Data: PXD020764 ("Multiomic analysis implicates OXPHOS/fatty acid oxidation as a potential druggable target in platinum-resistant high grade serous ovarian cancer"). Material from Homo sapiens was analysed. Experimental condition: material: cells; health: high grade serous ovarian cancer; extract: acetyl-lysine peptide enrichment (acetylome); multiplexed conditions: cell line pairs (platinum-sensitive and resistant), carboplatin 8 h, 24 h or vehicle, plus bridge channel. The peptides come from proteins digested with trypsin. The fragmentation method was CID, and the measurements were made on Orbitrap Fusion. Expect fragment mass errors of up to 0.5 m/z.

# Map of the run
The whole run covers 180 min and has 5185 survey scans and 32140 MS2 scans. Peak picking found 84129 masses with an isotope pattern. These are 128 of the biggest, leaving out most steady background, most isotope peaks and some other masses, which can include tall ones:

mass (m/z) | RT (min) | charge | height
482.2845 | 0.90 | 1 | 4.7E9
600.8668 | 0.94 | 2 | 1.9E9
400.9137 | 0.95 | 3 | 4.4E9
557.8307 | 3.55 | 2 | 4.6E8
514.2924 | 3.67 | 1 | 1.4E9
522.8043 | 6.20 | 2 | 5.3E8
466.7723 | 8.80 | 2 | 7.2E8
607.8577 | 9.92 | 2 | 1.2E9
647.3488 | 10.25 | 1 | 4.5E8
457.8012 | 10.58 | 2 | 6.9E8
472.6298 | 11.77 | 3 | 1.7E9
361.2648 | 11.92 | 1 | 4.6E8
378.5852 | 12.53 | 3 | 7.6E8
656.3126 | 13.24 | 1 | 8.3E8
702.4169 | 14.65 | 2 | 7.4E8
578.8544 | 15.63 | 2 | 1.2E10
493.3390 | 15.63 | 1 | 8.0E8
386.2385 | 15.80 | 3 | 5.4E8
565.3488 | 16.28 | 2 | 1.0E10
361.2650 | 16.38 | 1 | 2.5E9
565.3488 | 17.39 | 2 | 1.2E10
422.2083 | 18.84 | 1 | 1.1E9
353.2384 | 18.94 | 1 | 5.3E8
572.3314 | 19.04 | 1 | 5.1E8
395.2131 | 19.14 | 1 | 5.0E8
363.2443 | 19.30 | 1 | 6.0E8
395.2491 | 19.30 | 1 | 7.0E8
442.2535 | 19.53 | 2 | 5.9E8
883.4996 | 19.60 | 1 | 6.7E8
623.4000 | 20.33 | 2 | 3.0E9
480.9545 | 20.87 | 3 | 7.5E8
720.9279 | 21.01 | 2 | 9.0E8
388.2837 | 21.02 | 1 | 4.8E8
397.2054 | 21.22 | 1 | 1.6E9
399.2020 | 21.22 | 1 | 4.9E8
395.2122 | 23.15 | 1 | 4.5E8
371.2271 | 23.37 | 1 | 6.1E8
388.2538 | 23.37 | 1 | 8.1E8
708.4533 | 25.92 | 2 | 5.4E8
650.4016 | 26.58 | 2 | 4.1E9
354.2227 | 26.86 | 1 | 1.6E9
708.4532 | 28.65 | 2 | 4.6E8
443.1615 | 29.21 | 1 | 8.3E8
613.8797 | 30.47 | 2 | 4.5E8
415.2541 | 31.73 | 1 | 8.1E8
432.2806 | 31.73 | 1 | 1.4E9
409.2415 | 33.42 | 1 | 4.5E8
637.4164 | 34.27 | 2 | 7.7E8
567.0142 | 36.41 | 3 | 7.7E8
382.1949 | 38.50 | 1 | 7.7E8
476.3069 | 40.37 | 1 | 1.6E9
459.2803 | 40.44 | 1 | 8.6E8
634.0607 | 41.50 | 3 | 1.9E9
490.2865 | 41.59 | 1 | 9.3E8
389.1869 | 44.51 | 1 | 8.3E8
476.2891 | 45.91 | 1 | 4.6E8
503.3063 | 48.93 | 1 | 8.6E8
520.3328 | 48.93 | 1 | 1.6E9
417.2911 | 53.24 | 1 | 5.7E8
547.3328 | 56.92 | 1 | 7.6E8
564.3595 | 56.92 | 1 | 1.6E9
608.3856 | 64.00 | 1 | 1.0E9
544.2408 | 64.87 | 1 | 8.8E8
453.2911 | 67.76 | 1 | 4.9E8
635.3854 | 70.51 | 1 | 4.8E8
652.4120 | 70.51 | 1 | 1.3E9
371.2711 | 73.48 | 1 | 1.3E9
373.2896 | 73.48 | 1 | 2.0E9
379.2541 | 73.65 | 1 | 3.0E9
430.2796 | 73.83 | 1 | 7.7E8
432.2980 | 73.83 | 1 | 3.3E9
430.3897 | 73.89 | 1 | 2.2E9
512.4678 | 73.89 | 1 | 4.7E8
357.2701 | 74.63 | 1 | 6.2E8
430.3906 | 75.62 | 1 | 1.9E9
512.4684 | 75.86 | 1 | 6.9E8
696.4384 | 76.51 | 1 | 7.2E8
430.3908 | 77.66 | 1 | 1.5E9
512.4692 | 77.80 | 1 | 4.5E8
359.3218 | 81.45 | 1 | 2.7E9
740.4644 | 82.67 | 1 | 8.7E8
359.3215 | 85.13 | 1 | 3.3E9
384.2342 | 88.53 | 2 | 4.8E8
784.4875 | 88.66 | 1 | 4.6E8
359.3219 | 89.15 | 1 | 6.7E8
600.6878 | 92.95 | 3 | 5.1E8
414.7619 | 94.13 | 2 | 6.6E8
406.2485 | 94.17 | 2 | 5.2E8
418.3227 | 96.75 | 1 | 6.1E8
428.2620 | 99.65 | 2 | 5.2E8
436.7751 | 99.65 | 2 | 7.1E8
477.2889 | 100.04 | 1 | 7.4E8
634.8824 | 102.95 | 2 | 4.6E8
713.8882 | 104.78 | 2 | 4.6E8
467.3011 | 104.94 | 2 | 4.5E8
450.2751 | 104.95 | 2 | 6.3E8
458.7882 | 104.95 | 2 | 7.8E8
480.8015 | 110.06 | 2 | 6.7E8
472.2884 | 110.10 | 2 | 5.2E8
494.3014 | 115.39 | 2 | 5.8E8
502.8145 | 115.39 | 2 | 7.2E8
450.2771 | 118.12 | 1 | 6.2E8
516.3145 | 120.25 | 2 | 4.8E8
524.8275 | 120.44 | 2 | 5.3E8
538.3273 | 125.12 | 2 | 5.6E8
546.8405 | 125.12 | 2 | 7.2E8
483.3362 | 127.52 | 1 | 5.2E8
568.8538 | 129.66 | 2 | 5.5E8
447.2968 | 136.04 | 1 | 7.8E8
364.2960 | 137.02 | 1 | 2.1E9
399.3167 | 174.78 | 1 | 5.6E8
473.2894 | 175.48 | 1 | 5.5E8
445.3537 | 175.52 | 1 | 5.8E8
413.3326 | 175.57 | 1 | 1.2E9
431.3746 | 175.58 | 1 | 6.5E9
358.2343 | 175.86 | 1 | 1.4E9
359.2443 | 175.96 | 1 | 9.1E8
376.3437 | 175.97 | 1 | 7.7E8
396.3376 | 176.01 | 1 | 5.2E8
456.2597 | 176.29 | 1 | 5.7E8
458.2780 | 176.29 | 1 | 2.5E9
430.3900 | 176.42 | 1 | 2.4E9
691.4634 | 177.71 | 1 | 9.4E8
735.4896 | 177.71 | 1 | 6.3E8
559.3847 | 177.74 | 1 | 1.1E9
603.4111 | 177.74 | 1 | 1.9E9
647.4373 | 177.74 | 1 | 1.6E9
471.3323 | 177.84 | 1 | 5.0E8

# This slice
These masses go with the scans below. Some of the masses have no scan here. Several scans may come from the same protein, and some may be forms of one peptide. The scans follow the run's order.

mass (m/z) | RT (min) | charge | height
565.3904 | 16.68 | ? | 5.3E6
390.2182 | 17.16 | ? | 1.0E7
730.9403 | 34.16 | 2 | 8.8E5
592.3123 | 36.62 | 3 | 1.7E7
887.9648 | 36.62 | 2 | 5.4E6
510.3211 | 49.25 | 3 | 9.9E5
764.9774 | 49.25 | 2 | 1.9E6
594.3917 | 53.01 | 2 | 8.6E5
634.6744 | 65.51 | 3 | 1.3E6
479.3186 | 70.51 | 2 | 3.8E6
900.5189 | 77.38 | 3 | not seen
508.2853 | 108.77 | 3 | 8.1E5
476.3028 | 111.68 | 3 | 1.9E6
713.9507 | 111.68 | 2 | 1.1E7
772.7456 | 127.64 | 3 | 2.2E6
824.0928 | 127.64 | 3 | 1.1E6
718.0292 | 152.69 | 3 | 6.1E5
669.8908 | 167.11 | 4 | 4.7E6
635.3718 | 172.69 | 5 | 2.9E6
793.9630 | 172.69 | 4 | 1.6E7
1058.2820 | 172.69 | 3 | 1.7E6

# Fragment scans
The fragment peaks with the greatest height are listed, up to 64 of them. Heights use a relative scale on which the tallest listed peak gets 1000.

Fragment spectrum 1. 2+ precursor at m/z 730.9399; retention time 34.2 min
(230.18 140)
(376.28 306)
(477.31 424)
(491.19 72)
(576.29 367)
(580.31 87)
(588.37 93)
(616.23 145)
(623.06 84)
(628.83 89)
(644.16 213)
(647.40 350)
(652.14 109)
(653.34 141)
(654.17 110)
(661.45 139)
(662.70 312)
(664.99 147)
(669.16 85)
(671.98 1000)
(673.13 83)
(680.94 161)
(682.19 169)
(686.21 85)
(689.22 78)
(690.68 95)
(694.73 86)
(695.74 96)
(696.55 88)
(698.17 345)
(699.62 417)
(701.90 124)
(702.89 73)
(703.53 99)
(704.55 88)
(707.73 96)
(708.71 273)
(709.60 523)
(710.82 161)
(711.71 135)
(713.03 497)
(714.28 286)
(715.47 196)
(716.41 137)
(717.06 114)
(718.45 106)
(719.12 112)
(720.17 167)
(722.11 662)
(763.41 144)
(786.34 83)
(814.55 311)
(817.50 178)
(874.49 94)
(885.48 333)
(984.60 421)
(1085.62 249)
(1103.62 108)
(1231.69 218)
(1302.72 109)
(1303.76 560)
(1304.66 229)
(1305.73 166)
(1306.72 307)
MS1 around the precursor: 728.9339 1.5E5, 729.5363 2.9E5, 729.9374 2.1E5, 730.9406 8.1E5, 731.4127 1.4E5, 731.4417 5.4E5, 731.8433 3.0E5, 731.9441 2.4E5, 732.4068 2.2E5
Sequences that fit:
  [TMT6plex]-GEDLAVK[Acetyl]TK[TMT6plex]: toss-up
From: Protein sel-1 homolog 3 (SEL1L3, Q68CR1), if the peptide is right
Assigned peaks: 376.28 y1, 477.31 y2, 647.40 y3, 722.11 precursor-H2O²⁺, 814.55 b6, 817.50 y5, 984.60 b7, 1085.62 b8

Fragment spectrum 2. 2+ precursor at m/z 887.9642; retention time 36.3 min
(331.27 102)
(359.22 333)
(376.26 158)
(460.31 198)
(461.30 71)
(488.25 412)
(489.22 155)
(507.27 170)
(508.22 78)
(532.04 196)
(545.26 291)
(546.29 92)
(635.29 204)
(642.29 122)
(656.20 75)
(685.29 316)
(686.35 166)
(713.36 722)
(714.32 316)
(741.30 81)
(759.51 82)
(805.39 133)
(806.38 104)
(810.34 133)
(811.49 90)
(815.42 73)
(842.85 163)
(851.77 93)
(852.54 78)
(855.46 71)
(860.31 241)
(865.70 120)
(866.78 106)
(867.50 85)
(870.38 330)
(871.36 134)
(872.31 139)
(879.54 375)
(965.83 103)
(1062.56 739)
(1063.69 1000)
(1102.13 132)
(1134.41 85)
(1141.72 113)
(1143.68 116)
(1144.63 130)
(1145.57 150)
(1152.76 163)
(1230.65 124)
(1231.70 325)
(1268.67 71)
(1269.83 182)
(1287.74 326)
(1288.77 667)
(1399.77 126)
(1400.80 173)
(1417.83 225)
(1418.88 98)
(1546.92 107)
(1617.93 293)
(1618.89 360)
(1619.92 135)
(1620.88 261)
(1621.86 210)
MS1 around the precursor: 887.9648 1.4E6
Sequences that fit:
  [TMT6plex]-EEGPAPC[Carbamidomethyl]K[Acetyl]QMK[TMT6plex]: near certain
From: Ribosomal oxygenase 2 (RIOX2, Q8IUF8)
Assigned peaks: 331.27 a1, 359.22 b1, 376.26 y1, 460.31 a2, 488.25 b2, 489.22 b2+i, 507.27 y2, 508.22 y2+i, 532.04 y6²⁺, 545.26 b3, 546.29 b3+i, 635.29 y3, 642.29 b4, 713.36 b5, 714.32 b5+i, 805.39 y4, 810.34 b6, 811.49 b6+i, 1062.56 y6, 1230.65 y8, 1268.67 b9, 1287.74 y9, 1399.77 b10 or y10-NH3

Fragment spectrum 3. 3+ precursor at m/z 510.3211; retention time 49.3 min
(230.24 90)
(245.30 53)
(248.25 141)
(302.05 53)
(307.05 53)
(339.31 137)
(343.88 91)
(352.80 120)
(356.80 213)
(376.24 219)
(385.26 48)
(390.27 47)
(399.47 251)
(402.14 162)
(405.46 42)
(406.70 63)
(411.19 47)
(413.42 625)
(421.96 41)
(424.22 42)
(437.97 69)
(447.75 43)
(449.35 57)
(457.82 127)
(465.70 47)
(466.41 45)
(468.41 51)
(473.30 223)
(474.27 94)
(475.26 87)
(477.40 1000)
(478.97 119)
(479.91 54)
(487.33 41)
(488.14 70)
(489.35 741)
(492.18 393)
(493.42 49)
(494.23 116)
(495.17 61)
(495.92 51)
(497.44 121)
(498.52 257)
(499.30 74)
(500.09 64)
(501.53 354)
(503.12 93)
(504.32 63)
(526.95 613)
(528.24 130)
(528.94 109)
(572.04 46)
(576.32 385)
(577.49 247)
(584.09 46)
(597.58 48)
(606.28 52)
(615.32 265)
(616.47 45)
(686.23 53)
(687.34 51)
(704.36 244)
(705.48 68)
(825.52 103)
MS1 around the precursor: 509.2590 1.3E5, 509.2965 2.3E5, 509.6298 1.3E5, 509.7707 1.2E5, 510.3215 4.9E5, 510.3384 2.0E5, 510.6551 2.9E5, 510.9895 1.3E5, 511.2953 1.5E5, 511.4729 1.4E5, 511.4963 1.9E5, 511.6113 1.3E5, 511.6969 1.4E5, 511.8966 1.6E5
Sequences that fit:
  [TMT6plex]-SK[Acetyl]QPLQVTK[TMT6plex]: near certain
From: Microspherule protein 1 (MCRS1, Q96EZ8)
Assigned peaks: 343.88 y4-H2O²⁺, 352.80 y4²⁺, 356.80 b4²⁺, 376.24 y1, 413.42 b5²⁺, 457.82 y6²⁺, 477.40 b6²⁺ or y2, 487.33 b2, 526.95 b7²⁺, 576.32 y3, 615.32 b3, 616.47 b3+i, 704.36 y4, 705.48 y4+i, 825.52 b5

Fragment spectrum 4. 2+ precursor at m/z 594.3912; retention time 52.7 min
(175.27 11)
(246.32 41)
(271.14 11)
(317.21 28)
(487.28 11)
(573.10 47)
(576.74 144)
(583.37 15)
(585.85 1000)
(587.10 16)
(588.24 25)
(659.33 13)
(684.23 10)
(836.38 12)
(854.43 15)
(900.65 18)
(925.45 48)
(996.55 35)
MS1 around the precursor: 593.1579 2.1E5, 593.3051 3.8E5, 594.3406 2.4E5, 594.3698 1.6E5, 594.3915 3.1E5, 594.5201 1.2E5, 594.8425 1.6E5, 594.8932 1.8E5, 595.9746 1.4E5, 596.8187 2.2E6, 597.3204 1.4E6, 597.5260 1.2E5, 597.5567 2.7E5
Sequences that fit: no confident match

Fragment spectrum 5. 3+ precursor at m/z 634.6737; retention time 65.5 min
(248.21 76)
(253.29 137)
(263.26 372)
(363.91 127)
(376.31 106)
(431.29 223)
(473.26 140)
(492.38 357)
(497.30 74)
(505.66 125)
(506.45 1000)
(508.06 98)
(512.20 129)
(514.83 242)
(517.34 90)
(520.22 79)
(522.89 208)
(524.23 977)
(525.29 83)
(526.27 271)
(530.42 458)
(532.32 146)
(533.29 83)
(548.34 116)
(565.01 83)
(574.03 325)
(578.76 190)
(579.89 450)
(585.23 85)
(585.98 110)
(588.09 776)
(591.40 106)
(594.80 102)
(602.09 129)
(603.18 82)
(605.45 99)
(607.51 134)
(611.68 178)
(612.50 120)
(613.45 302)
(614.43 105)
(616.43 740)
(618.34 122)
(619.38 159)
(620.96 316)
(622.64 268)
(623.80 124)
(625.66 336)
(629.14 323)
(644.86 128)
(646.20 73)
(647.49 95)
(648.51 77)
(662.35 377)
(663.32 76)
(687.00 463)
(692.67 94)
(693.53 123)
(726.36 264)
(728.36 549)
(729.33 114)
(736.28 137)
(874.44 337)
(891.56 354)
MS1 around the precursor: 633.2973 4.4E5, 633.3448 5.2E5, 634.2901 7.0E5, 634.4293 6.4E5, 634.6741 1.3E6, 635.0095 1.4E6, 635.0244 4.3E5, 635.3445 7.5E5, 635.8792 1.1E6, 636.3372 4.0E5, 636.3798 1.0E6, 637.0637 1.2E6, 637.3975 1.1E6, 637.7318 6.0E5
Sequences that fit:
  [TMT6plex]-GFVEPDHYVVVGAQR: very likely
From: Transferrin receptor protein 1 (TFRC, P02786)
Assigned peaks: 431.29 y4, 497.30 b7-H2O²⁺, 506.45 b7²⁺, 514.83 y9²⁺, 530.42 y5, 588.09 b8²⁺, 620.96 y11²⁺, 662.35 b4, 663.32 b4+i, 687.00 b10²⁺, 728.36 y7, 729.33 y7+i, 874.44 b6, 891.56 y8

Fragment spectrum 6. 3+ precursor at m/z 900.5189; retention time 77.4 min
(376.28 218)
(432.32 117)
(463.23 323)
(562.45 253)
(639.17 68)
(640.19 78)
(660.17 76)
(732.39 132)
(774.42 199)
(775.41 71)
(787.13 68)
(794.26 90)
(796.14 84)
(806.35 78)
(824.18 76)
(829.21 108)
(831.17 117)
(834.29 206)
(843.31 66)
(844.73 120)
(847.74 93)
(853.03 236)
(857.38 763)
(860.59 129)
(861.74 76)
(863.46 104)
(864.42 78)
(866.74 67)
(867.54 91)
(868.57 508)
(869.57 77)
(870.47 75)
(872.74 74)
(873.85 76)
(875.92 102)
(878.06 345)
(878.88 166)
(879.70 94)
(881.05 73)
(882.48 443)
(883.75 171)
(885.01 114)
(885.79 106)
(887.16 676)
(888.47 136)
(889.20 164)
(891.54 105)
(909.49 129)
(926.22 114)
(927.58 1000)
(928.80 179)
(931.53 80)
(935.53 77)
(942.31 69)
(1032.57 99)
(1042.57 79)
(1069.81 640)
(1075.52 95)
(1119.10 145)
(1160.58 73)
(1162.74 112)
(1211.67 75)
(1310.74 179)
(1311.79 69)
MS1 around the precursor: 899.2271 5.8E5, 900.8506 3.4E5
Sequences that fit:
  [TMT6plex]-VPSLTTVPQTQGQTTAQK[Acetyl]VSK[TMT6plex]: near certain
From: Kinesin-like protein KIFC1 (KIFC1, Q9BW19)
Assigned peaks: 376.28 y1, 463.23 y2, 562.45 y3, 660.17 y10²⁺, 732.39 y4, 774.42 y12²⁺, 860.59 y5, 861.74 y5+i, 878.06 y14-H2O²⁺, 885.01 b15²⁺, 887.16 y14²⁺, 909.49 b7-H2O, 927.58 b7, 931.53 y6, 1032.57 y7, 1069.81 b18²⁺, 1119.10 b19²⁺, 1162.74 b20²⁺

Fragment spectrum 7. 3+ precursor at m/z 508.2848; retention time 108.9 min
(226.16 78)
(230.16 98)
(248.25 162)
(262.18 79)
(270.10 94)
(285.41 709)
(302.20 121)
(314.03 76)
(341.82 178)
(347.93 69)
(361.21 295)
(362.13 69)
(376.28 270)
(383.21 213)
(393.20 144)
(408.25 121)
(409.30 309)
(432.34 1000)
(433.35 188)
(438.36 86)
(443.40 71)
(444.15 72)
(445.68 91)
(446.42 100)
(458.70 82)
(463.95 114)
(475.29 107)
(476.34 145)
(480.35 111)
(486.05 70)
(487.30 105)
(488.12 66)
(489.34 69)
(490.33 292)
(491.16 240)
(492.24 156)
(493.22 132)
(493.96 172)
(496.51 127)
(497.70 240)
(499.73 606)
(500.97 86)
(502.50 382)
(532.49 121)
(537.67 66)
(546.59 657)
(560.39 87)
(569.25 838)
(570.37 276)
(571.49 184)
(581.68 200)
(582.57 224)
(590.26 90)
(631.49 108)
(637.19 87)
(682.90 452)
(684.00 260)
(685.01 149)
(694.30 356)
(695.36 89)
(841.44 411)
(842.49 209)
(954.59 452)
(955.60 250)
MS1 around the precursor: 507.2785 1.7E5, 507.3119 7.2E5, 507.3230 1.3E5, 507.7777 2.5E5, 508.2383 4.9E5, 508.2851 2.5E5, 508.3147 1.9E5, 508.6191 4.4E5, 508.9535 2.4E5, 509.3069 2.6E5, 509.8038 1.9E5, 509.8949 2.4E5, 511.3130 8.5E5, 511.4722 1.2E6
Sequences that fit:
  [TMT6plex]-YLMGFLHAVSR: near certain
From: Rho GTPase-activating protein 8 (ARHGAP8, P85298)
Assigned peaks: 262.18 y2, 285.41 y5²⁺, 341.82 y6²⁺, 347.93 b4²⁺, 361.21 y3, 362.13 y3+i, 393.20 b1, 432.34 y4, 433.35 y4+i, 444.15 y8²⁺, 502.50 precursor-H2O³⁺, 546.59 b7²⁺, 569.25 y5, 570.37 y5+i, 581.68 b8²⁺, 631.49 b9²⁺, 637.19 b3, 694.30 b4, 695.36 b4+i, 841.44 b5, 842.49 b5+i, 954.59 b6, 955.60 b6+i

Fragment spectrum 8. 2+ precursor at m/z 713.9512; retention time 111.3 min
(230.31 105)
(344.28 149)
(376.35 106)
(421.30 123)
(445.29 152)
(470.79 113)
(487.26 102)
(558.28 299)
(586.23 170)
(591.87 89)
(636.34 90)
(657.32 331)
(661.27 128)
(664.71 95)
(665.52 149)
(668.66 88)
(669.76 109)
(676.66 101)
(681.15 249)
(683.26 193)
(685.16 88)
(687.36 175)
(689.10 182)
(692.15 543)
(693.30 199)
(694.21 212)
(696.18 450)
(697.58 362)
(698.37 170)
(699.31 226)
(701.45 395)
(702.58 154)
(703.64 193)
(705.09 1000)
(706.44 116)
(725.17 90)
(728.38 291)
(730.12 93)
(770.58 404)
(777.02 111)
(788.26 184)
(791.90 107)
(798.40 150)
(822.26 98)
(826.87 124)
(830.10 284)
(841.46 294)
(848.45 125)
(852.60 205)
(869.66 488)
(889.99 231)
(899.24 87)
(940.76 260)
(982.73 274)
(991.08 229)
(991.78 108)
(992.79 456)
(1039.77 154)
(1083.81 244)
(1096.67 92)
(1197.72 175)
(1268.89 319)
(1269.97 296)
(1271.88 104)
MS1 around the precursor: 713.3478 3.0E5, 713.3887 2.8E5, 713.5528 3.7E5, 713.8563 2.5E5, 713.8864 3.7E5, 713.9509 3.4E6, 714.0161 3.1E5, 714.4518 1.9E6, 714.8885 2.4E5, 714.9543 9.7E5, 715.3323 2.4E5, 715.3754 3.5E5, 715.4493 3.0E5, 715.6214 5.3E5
Sequences that fit:
  [TMT6plex]-NTLVAIVVGVGR: near certain
From: Peptidyl-prolyl cis-trans isomerase FKBP10 (FKBP10, Q96AY3)
Assigned peaks: 344.28 b1, 445.29 b2, 487.26 y5, 558.28 b3, 586.23 y6, 657.32 b4, 699.31 y7, 705.09 precursor-H2O²⁺, 728.38 b5, 770.58 y8, 841.46 b6, 869.66 y9, 940.76 b7, 982.73 y10, 1039.77 b8, 1083.81 y11, 1096.67 b9

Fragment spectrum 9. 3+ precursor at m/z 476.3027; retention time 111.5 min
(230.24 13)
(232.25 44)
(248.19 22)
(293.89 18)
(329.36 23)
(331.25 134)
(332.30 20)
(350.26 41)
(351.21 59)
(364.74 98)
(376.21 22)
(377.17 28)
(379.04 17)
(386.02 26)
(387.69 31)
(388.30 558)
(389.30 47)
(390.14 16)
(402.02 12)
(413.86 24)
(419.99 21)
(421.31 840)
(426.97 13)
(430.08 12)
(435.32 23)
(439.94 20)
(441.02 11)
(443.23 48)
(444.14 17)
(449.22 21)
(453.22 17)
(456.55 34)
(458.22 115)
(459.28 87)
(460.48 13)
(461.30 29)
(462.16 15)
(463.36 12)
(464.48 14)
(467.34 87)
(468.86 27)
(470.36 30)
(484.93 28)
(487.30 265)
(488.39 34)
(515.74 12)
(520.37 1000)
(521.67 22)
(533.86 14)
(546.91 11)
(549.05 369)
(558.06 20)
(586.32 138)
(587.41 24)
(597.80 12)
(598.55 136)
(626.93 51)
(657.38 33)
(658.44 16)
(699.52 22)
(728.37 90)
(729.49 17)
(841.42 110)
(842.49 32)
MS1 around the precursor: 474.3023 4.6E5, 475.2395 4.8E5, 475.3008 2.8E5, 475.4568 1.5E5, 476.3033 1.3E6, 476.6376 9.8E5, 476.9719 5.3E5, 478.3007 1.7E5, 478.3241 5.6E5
Same neutral mass as scan 8, at another charge and at about the same time. Recurring here: scan 8's b4, b5, b6, y5, y6 and y7.
Sequences that fit:
  [TMT6plex]-NTLVAIVVGVGR: near certain
From: Peptidyl-prolyl cis-trans isomerase FKBP10 (FKBP10, Q96AY3)
Assigned peaks: 232.25 y2, 331.25 y3, 350.26 y7²⁺, 364.74 b5²⁺, 386.02 y8²⁺, 388.30 y4, 389.30 y4+i, 421.31 b6²⁺, 435.32 y9²⁺, 487.30 y5, 488.39 y5+i, 520.37 b8²⁺, 549.05 b9²⁺, 586.32 y6, 587.41 y6+i, 598.55 b10²⁺, 626.93 b11²⁺, 657.38 b4, 658.44 b4+i, 699.52 y7, 728.37 b5, 729.49 b5+i, 841.42 b6, 842.49 b6+i

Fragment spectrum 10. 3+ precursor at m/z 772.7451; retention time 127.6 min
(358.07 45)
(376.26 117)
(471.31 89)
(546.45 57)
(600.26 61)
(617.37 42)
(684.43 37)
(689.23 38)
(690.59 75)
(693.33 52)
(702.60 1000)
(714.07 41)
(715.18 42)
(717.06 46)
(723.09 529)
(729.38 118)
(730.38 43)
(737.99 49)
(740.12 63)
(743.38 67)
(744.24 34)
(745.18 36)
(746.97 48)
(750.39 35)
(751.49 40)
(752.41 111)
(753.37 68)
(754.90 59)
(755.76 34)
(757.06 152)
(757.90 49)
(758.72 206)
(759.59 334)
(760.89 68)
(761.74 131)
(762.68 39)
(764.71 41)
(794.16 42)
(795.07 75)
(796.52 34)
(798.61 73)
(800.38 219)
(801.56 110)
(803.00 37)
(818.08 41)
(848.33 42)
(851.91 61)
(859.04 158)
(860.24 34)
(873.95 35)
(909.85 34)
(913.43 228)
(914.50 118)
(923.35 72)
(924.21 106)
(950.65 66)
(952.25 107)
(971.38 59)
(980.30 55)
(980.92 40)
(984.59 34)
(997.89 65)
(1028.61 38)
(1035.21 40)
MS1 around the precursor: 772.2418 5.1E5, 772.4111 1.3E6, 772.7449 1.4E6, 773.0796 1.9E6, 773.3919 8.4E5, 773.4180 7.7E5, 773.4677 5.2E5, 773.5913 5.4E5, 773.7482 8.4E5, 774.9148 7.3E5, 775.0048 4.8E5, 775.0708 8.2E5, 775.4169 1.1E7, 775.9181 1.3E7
Sequences that fit:
  [Acetyl]-SVELEEALPVTTAEGMAK[Acetyl]K[TMT6plex]: near certain
From: Histone H1.10 (H1-10, Q92522)
Assigned peaks: 376.26 y1, 471.31 b4, 600.26 b5, 617.37 y3, 702.60 y11²⁺, 729.38 b6, 730.38 b6+i, 758.72 y12²⁺, 800.38 b7, 801.56 b7+i, 859.04 y14²⁺, 913.43 b8, 914.50 b8+i

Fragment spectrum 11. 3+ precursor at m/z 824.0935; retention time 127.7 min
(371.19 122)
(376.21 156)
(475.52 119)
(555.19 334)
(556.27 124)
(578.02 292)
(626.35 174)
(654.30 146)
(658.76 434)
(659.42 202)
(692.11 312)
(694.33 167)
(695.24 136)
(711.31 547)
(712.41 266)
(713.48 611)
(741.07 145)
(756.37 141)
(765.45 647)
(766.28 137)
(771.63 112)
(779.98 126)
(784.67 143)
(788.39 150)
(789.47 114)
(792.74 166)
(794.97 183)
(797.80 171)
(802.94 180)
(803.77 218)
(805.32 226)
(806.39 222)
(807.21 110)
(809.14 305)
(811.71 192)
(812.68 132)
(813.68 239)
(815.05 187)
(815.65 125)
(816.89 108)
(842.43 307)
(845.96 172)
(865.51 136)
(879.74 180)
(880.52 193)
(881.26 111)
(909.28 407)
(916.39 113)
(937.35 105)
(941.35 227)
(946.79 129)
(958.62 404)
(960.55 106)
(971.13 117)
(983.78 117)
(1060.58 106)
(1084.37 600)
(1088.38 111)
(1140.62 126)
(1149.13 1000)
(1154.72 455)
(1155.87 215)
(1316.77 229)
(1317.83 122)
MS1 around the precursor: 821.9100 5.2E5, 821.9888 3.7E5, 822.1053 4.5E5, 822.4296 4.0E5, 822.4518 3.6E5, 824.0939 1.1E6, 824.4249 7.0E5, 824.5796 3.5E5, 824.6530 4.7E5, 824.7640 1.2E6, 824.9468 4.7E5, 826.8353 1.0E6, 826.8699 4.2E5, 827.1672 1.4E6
Sequences that fit: not identified

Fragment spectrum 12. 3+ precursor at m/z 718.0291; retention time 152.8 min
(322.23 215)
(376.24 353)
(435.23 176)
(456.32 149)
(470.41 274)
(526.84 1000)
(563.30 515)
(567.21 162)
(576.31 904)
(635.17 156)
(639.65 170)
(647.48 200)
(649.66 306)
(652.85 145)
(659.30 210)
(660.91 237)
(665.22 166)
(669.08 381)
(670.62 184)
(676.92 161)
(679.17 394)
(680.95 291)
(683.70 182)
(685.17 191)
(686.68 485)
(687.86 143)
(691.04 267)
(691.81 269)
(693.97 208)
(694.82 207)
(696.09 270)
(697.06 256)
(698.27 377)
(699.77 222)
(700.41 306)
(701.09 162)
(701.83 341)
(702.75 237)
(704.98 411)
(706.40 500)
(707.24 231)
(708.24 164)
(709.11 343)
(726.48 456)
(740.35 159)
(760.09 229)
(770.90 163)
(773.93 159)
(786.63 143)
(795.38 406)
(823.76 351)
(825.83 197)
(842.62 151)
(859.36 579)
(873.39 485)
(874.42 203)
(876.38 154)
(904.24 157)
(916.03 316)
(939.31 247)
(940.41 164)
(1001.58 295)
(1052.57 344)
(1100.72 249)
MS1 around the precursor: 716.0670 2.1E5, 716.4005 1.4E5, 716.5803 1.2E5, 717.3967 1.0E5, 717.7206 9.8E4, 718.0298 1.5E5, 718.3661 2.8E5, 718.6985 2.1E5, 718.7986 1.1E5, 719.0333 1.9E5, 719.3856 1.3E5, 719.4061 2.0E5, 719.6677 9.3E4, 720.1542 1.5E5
Sequences that fit:
  [TMT6plex]-SSDC[Carbamidomethyl]PYIVQFYGALFR: near certain
From: Dual specificity mitogen-activated protein kinase kinase 4 (MAP2K4, P45985)
Assigned peaks: 322.23 y2, 376.24 a2, 435.23 y3, 563.30 y5, 576.31 b8²⁺, 679.17 b4, 704.98 b10-H2O²⁺, 726.48 y6, 786.63 b11-H2O²⁺, 795.38 b11²⁺, 823.76 b12²⁺, 859.36 b13²⁺, 873.39 y7, 874.42 y7+i, 916.03 b14²⁺, 939.31 b6, 940.41 b6+i, 1001.58 y8, 1052.57 b7, 1100.72 y9

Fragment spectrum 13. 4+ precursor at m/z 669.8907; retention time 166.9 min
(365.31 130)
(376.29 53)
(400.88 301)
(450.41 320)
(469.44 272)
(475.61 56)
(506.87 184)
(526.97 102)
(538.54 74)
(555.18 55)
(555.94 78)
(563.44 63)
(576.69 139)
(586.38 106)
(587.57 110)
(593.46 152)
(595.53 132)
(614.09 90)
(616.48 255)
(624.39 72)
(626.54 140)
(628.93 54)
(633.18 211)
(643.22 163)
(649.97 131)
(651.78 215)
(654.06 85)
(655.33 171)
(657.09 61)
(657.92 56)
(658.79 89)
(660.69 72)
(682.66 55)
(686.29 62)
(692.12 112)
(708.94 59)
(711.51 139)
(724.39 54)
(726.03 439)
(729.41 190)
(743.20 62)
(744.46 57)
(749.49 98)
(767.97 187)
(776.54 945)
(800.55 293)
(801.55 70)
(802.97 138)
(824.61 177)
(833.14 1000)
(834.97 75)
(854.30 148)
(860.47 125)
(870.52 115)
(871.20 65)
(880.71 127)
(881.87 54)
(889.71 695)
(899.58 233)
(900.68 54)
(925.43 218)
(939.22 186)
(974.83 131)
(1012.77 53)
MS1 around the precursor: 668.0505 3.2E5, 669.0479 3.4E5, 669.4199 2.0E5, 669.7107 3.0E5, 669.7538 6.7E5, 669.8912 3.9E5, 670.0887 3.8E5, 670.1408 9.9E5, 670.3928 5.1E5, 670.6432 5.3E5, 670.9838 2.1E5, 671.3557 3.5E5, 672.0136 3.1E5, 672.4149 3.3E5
Sequences that fit:
  [TMT6plex]-TLTAIAVILTNFHDGRPLPIER: near certain
From: Helicase-like transcription factor (HLTF, Q14527)
Assigned peaks: 400.88 b6²⁺, 450.41 b7²⁺, 469.44 y8²⁺, 526.97 y9²⁺, 595.53 y10²⁺, 616.48 b4, 626.54 y16³⁺, 711.51 b5-H2O or y19³⁺, 724.39 y6, 726.03 y12²⁺, 729.41 b5, 744.46 b12²⁺, 776.54 y13²⁺, 800.55 b6, 801.55 b6+i, 833.14 y14²⁺, 870.52 b14²⁺, 880.71 y7 or y15-H2O²⁺, 889.71 y15²⁺, 899.58 b7, 900.68 b7+i, 939.22 y16²⁺, 974.83 y17²⁺, 1012.77 b8

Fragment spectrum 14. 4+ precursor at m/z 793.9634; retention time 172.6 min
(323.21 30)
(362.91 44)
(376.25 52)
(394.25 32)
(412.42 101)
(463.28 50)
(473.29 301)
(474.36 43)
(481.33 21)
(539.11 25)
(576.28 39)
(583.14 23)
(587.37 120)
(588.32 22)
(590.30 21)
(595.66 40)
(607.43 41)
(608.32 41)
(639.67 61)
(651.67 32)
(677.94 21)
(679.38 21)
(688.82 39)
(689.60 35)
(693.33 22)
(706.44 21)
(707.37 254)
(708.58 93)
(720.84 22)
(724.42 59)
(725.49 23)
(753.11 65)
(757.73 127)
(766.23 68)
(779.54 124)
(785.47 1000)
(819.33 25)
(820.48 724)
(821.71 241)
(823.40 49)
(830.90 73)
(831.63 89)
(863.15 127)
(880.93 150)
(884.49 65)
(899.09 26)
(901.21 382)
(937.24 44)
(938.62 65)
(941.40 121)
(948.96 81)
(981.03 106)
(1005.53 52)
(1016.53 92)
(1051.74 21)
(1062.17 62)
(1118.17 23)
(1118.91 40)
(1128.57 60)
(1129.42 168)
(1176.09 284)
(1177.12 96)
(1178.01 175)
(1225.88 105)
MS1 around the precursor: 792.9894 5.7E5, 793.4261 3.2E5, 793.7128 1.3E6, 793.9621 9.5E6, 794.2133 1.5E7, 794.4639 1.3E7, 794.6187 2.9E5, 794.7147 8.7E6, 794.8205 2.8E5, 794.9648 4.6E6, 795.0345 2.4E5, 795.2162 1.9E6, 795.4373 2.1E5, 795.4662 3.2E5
Sequences that fit:
  [TMT6plex]-GYGTVIPPQASLVFHVLLIDVHNPK[TMT6plex]: near certain
From: Peptidyl-prolyl cis-trans isomerase FKBP10 (FKBP10, Q96AY3)
Assigned peaks: 376.25 y1, 412.42 y5²⁺, 473.29 y2, 474.36 y2+i, 587.37 y3, 588.32 y3+i, 590.30 b4-H2O, 706.44 y4-H2O, 707.37 b5 or b12²⁺, 724.42 y4, 725.49 y4+i, 757.73 y11²⁺, 785.47 y19³⁺, 820.48 b6, 823.40 y5, 863.15 b22³⁺, 880.93 y13²⁺, 899.09 b15²⁺, 901.21 b23³⁺, 937.24 y14²⁺, 938.62 y6, 948.96 b16²⁺, 981.03 y15²⁺, 1016.53 y16²⁺, 1051.74 y7, 1118.17 b19²⁺, 1128.57 y18²⁺, 1176.09 b20²⁺

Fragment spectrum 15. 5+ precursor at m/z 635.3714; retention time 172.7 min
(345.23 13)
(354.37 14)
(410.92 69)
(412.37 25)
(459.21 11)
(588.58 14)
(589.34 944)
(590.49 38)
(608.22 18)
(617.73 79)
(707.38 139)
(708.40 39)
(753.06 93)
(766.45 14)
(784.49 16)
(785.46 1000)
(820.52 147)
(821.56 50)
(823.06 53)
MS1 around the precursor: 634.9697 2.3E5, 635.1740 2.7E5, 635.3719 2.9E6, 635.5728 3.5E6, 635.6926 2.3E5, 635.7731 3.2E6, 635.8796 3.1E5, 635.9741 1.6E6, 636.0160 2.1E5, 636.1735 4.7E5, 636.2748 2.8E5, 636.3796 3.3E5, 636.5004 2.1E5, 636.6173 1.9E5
Same neutral mass as scan 14, in a different charge state and at about the same time. Recurring here: scan 14's b6, y5²⁺ and y19³⁺.
Sequences that fit:
  [TMT6plex]-GYGTVIPPQASLVFHVLLIDVHNPK[TMT6plex]: very likely
From: Peptidyl-prolyl cis-trans isomerase FKBP10 (FKBP10, Q96AY3)
Assigned peaks: 410.92 b6²⁺, 412.37 y5²⁺, 707.38 b5 or b12²⁺, 753.06 y18³⁺, 785.46 y19³⁺, 820.52 b6

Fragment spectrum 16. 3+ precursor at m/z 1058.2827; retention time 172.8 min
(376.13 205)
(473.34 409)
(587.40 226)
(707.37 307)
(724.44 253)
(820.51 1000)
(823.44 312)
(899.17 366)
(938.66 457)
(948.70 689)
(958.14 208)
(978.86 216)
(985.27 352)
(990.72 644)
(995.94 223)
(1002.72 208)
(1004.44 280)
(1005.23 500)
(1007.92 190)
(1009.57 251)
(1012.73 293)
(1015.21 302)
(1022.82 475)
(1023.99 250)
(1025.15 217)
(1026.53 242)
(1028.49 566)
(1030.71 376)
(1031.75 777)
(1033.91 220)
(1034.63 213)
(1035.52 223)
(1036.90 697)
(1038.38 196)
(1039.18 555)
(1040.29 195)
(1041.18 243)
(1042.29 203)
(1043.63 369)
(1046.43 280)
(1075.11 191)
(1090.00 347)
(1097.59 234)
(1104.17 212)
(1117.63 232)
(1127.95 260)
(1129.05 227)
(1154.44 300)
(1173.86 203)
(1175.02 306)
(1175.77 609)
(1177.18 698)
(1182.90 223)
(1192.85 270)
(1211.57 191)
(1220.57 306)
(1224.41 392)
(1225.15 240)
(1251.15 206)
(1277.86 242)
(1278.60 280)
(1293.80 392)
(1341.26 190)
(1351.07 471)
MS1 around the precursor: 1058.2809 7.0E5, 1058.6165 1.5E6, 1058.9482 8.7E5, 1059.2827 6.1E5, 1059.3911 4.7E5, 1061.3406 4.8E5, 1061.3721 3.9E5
The same neutral mass as scan 14, at another charge and at about the same time. Recurring here: that scan's b15²⁺, b16²⁺, b20²⁺, y2, y3, y4, y5 and y6.
Sequences that fit:
  [TMT6plex]-GYGTVIPPQASLVFHVLLIDVHNPK[TMT6plex]: near certain
From: Peptidyl-prolyl cis-trans isomerase FKBP10 (FKBP10, Q96AY3)
Assigned peaks: 473.34 y2, 587.40 y3, 707.37 b5 or b12²⁺, 724.44 y4, 820.51 b6, 823.44 y5, 899.17 b15²⁺, 938.66 y6, 948.70 b16²⁺, 1005.23 b17²⁺, 1034.63 y7-NH3, 1175.77 b20²⁺, 1177.18 y19²⁺, 1277.86 y9, 1293.80 b22²⁺, 1351.07 b23²⁺

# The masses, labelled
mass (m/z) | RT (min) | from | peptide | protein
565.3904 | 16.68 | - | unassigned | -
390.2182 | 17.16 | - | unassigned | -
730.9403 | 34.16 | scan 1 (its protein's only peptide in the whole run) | [TMT6plex]-GEDLAVK[Acetyl]TK[TMT6plex] (uncertain) | SEL1L3, if the peptide is right (rests on one peptide)
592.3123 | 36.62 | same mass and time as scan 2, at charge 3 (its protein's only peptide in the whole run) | [TMT6plex]-EEGPAPC[Carbamidomethyl]K[Acetyl]QMK[TMT6plex] | RIOX2 (rests on one peptide)
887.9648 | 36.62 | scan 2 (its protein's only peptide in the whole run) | [TMT6plex]-EEGPAPC[Carbamidomethyl]K[Acetyl]QMK[TMT6plex] | RIOX2 (rests on one peptide)
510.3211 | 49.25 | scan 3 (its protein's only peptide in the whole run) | [TMT6plex]-SK[Acetyl]QPLQVTK[TMT6plex] | MCRS1 (rests on one peptide)
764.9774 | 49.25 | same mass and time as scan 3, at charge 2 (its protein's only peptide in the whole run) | [TMT6plex]-SK[Acetyl]QPLQVTK[TMT6plex] | MCRS1 (rests on one peptide)
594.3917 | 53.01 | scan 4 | unassigned | -
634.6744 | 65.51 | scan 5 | [TMT6plex]-GFVEPDHYVVVGAQR | TFRC
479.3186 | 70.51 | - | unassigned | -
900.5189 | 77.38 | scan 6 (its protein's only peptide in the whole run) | [TMT6plex]-VPSLTTVPQTQGQTTAQK[Acetyl]VSK[TMT6plex] | KIFC1 (rests on one peptide)
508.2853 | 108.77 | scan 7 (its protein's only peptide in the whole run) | [TMT6plex]-YLMGFLHAVSR | ARHGAP8 (rests on one peptide)
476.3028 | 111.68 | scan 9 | [TMT6plex]-NTLVAIVVGVGR | FKBP10
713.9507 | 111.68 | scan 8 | [TMT6plex]-NTLVAIVVGVGR | FKBP10
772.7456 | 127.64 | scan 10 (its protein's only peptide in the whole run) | [Acetyl]-SVELEEALPVTTAEGMAK[Acetyl]K[TMT6plex] | H1-10 (rests on one peptide)
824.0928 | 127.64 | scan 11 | unassigned | -
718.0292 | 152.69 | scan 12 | [TMT6plex]-SSDC[Carbamidomethyl]PYIVQFYGALFR | MAP2K4
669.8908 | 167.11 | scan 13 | [TMT6plex]-TLTAIAVILTNFHDGRPLPIER | HLTF
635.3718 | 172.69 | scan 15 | [TMT6plex]-GYGTVIPPQASLVFHVLLIDVHNPK[TMT6plex] | FKBP10
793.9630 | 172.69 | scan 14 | [TMT6plex]-GYGTVIPPQASLVFHVLLIDVHNPK[TMT6plex] | FKBP10
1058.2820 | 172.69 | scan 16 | [TMT6plex]-GYGTVIPPQASLVFHVLLIDVHNPK[TMT6plex] | FKBP10

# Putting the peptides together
- Scans 8, 9, 14, 15 and 16: 2 peptides of Peptidyl-prolyl cis-trans isomerase FKBP10 (FKBP10, Q96AY3). These scans cover residues 86-97 and 241-265 of its 582 residues.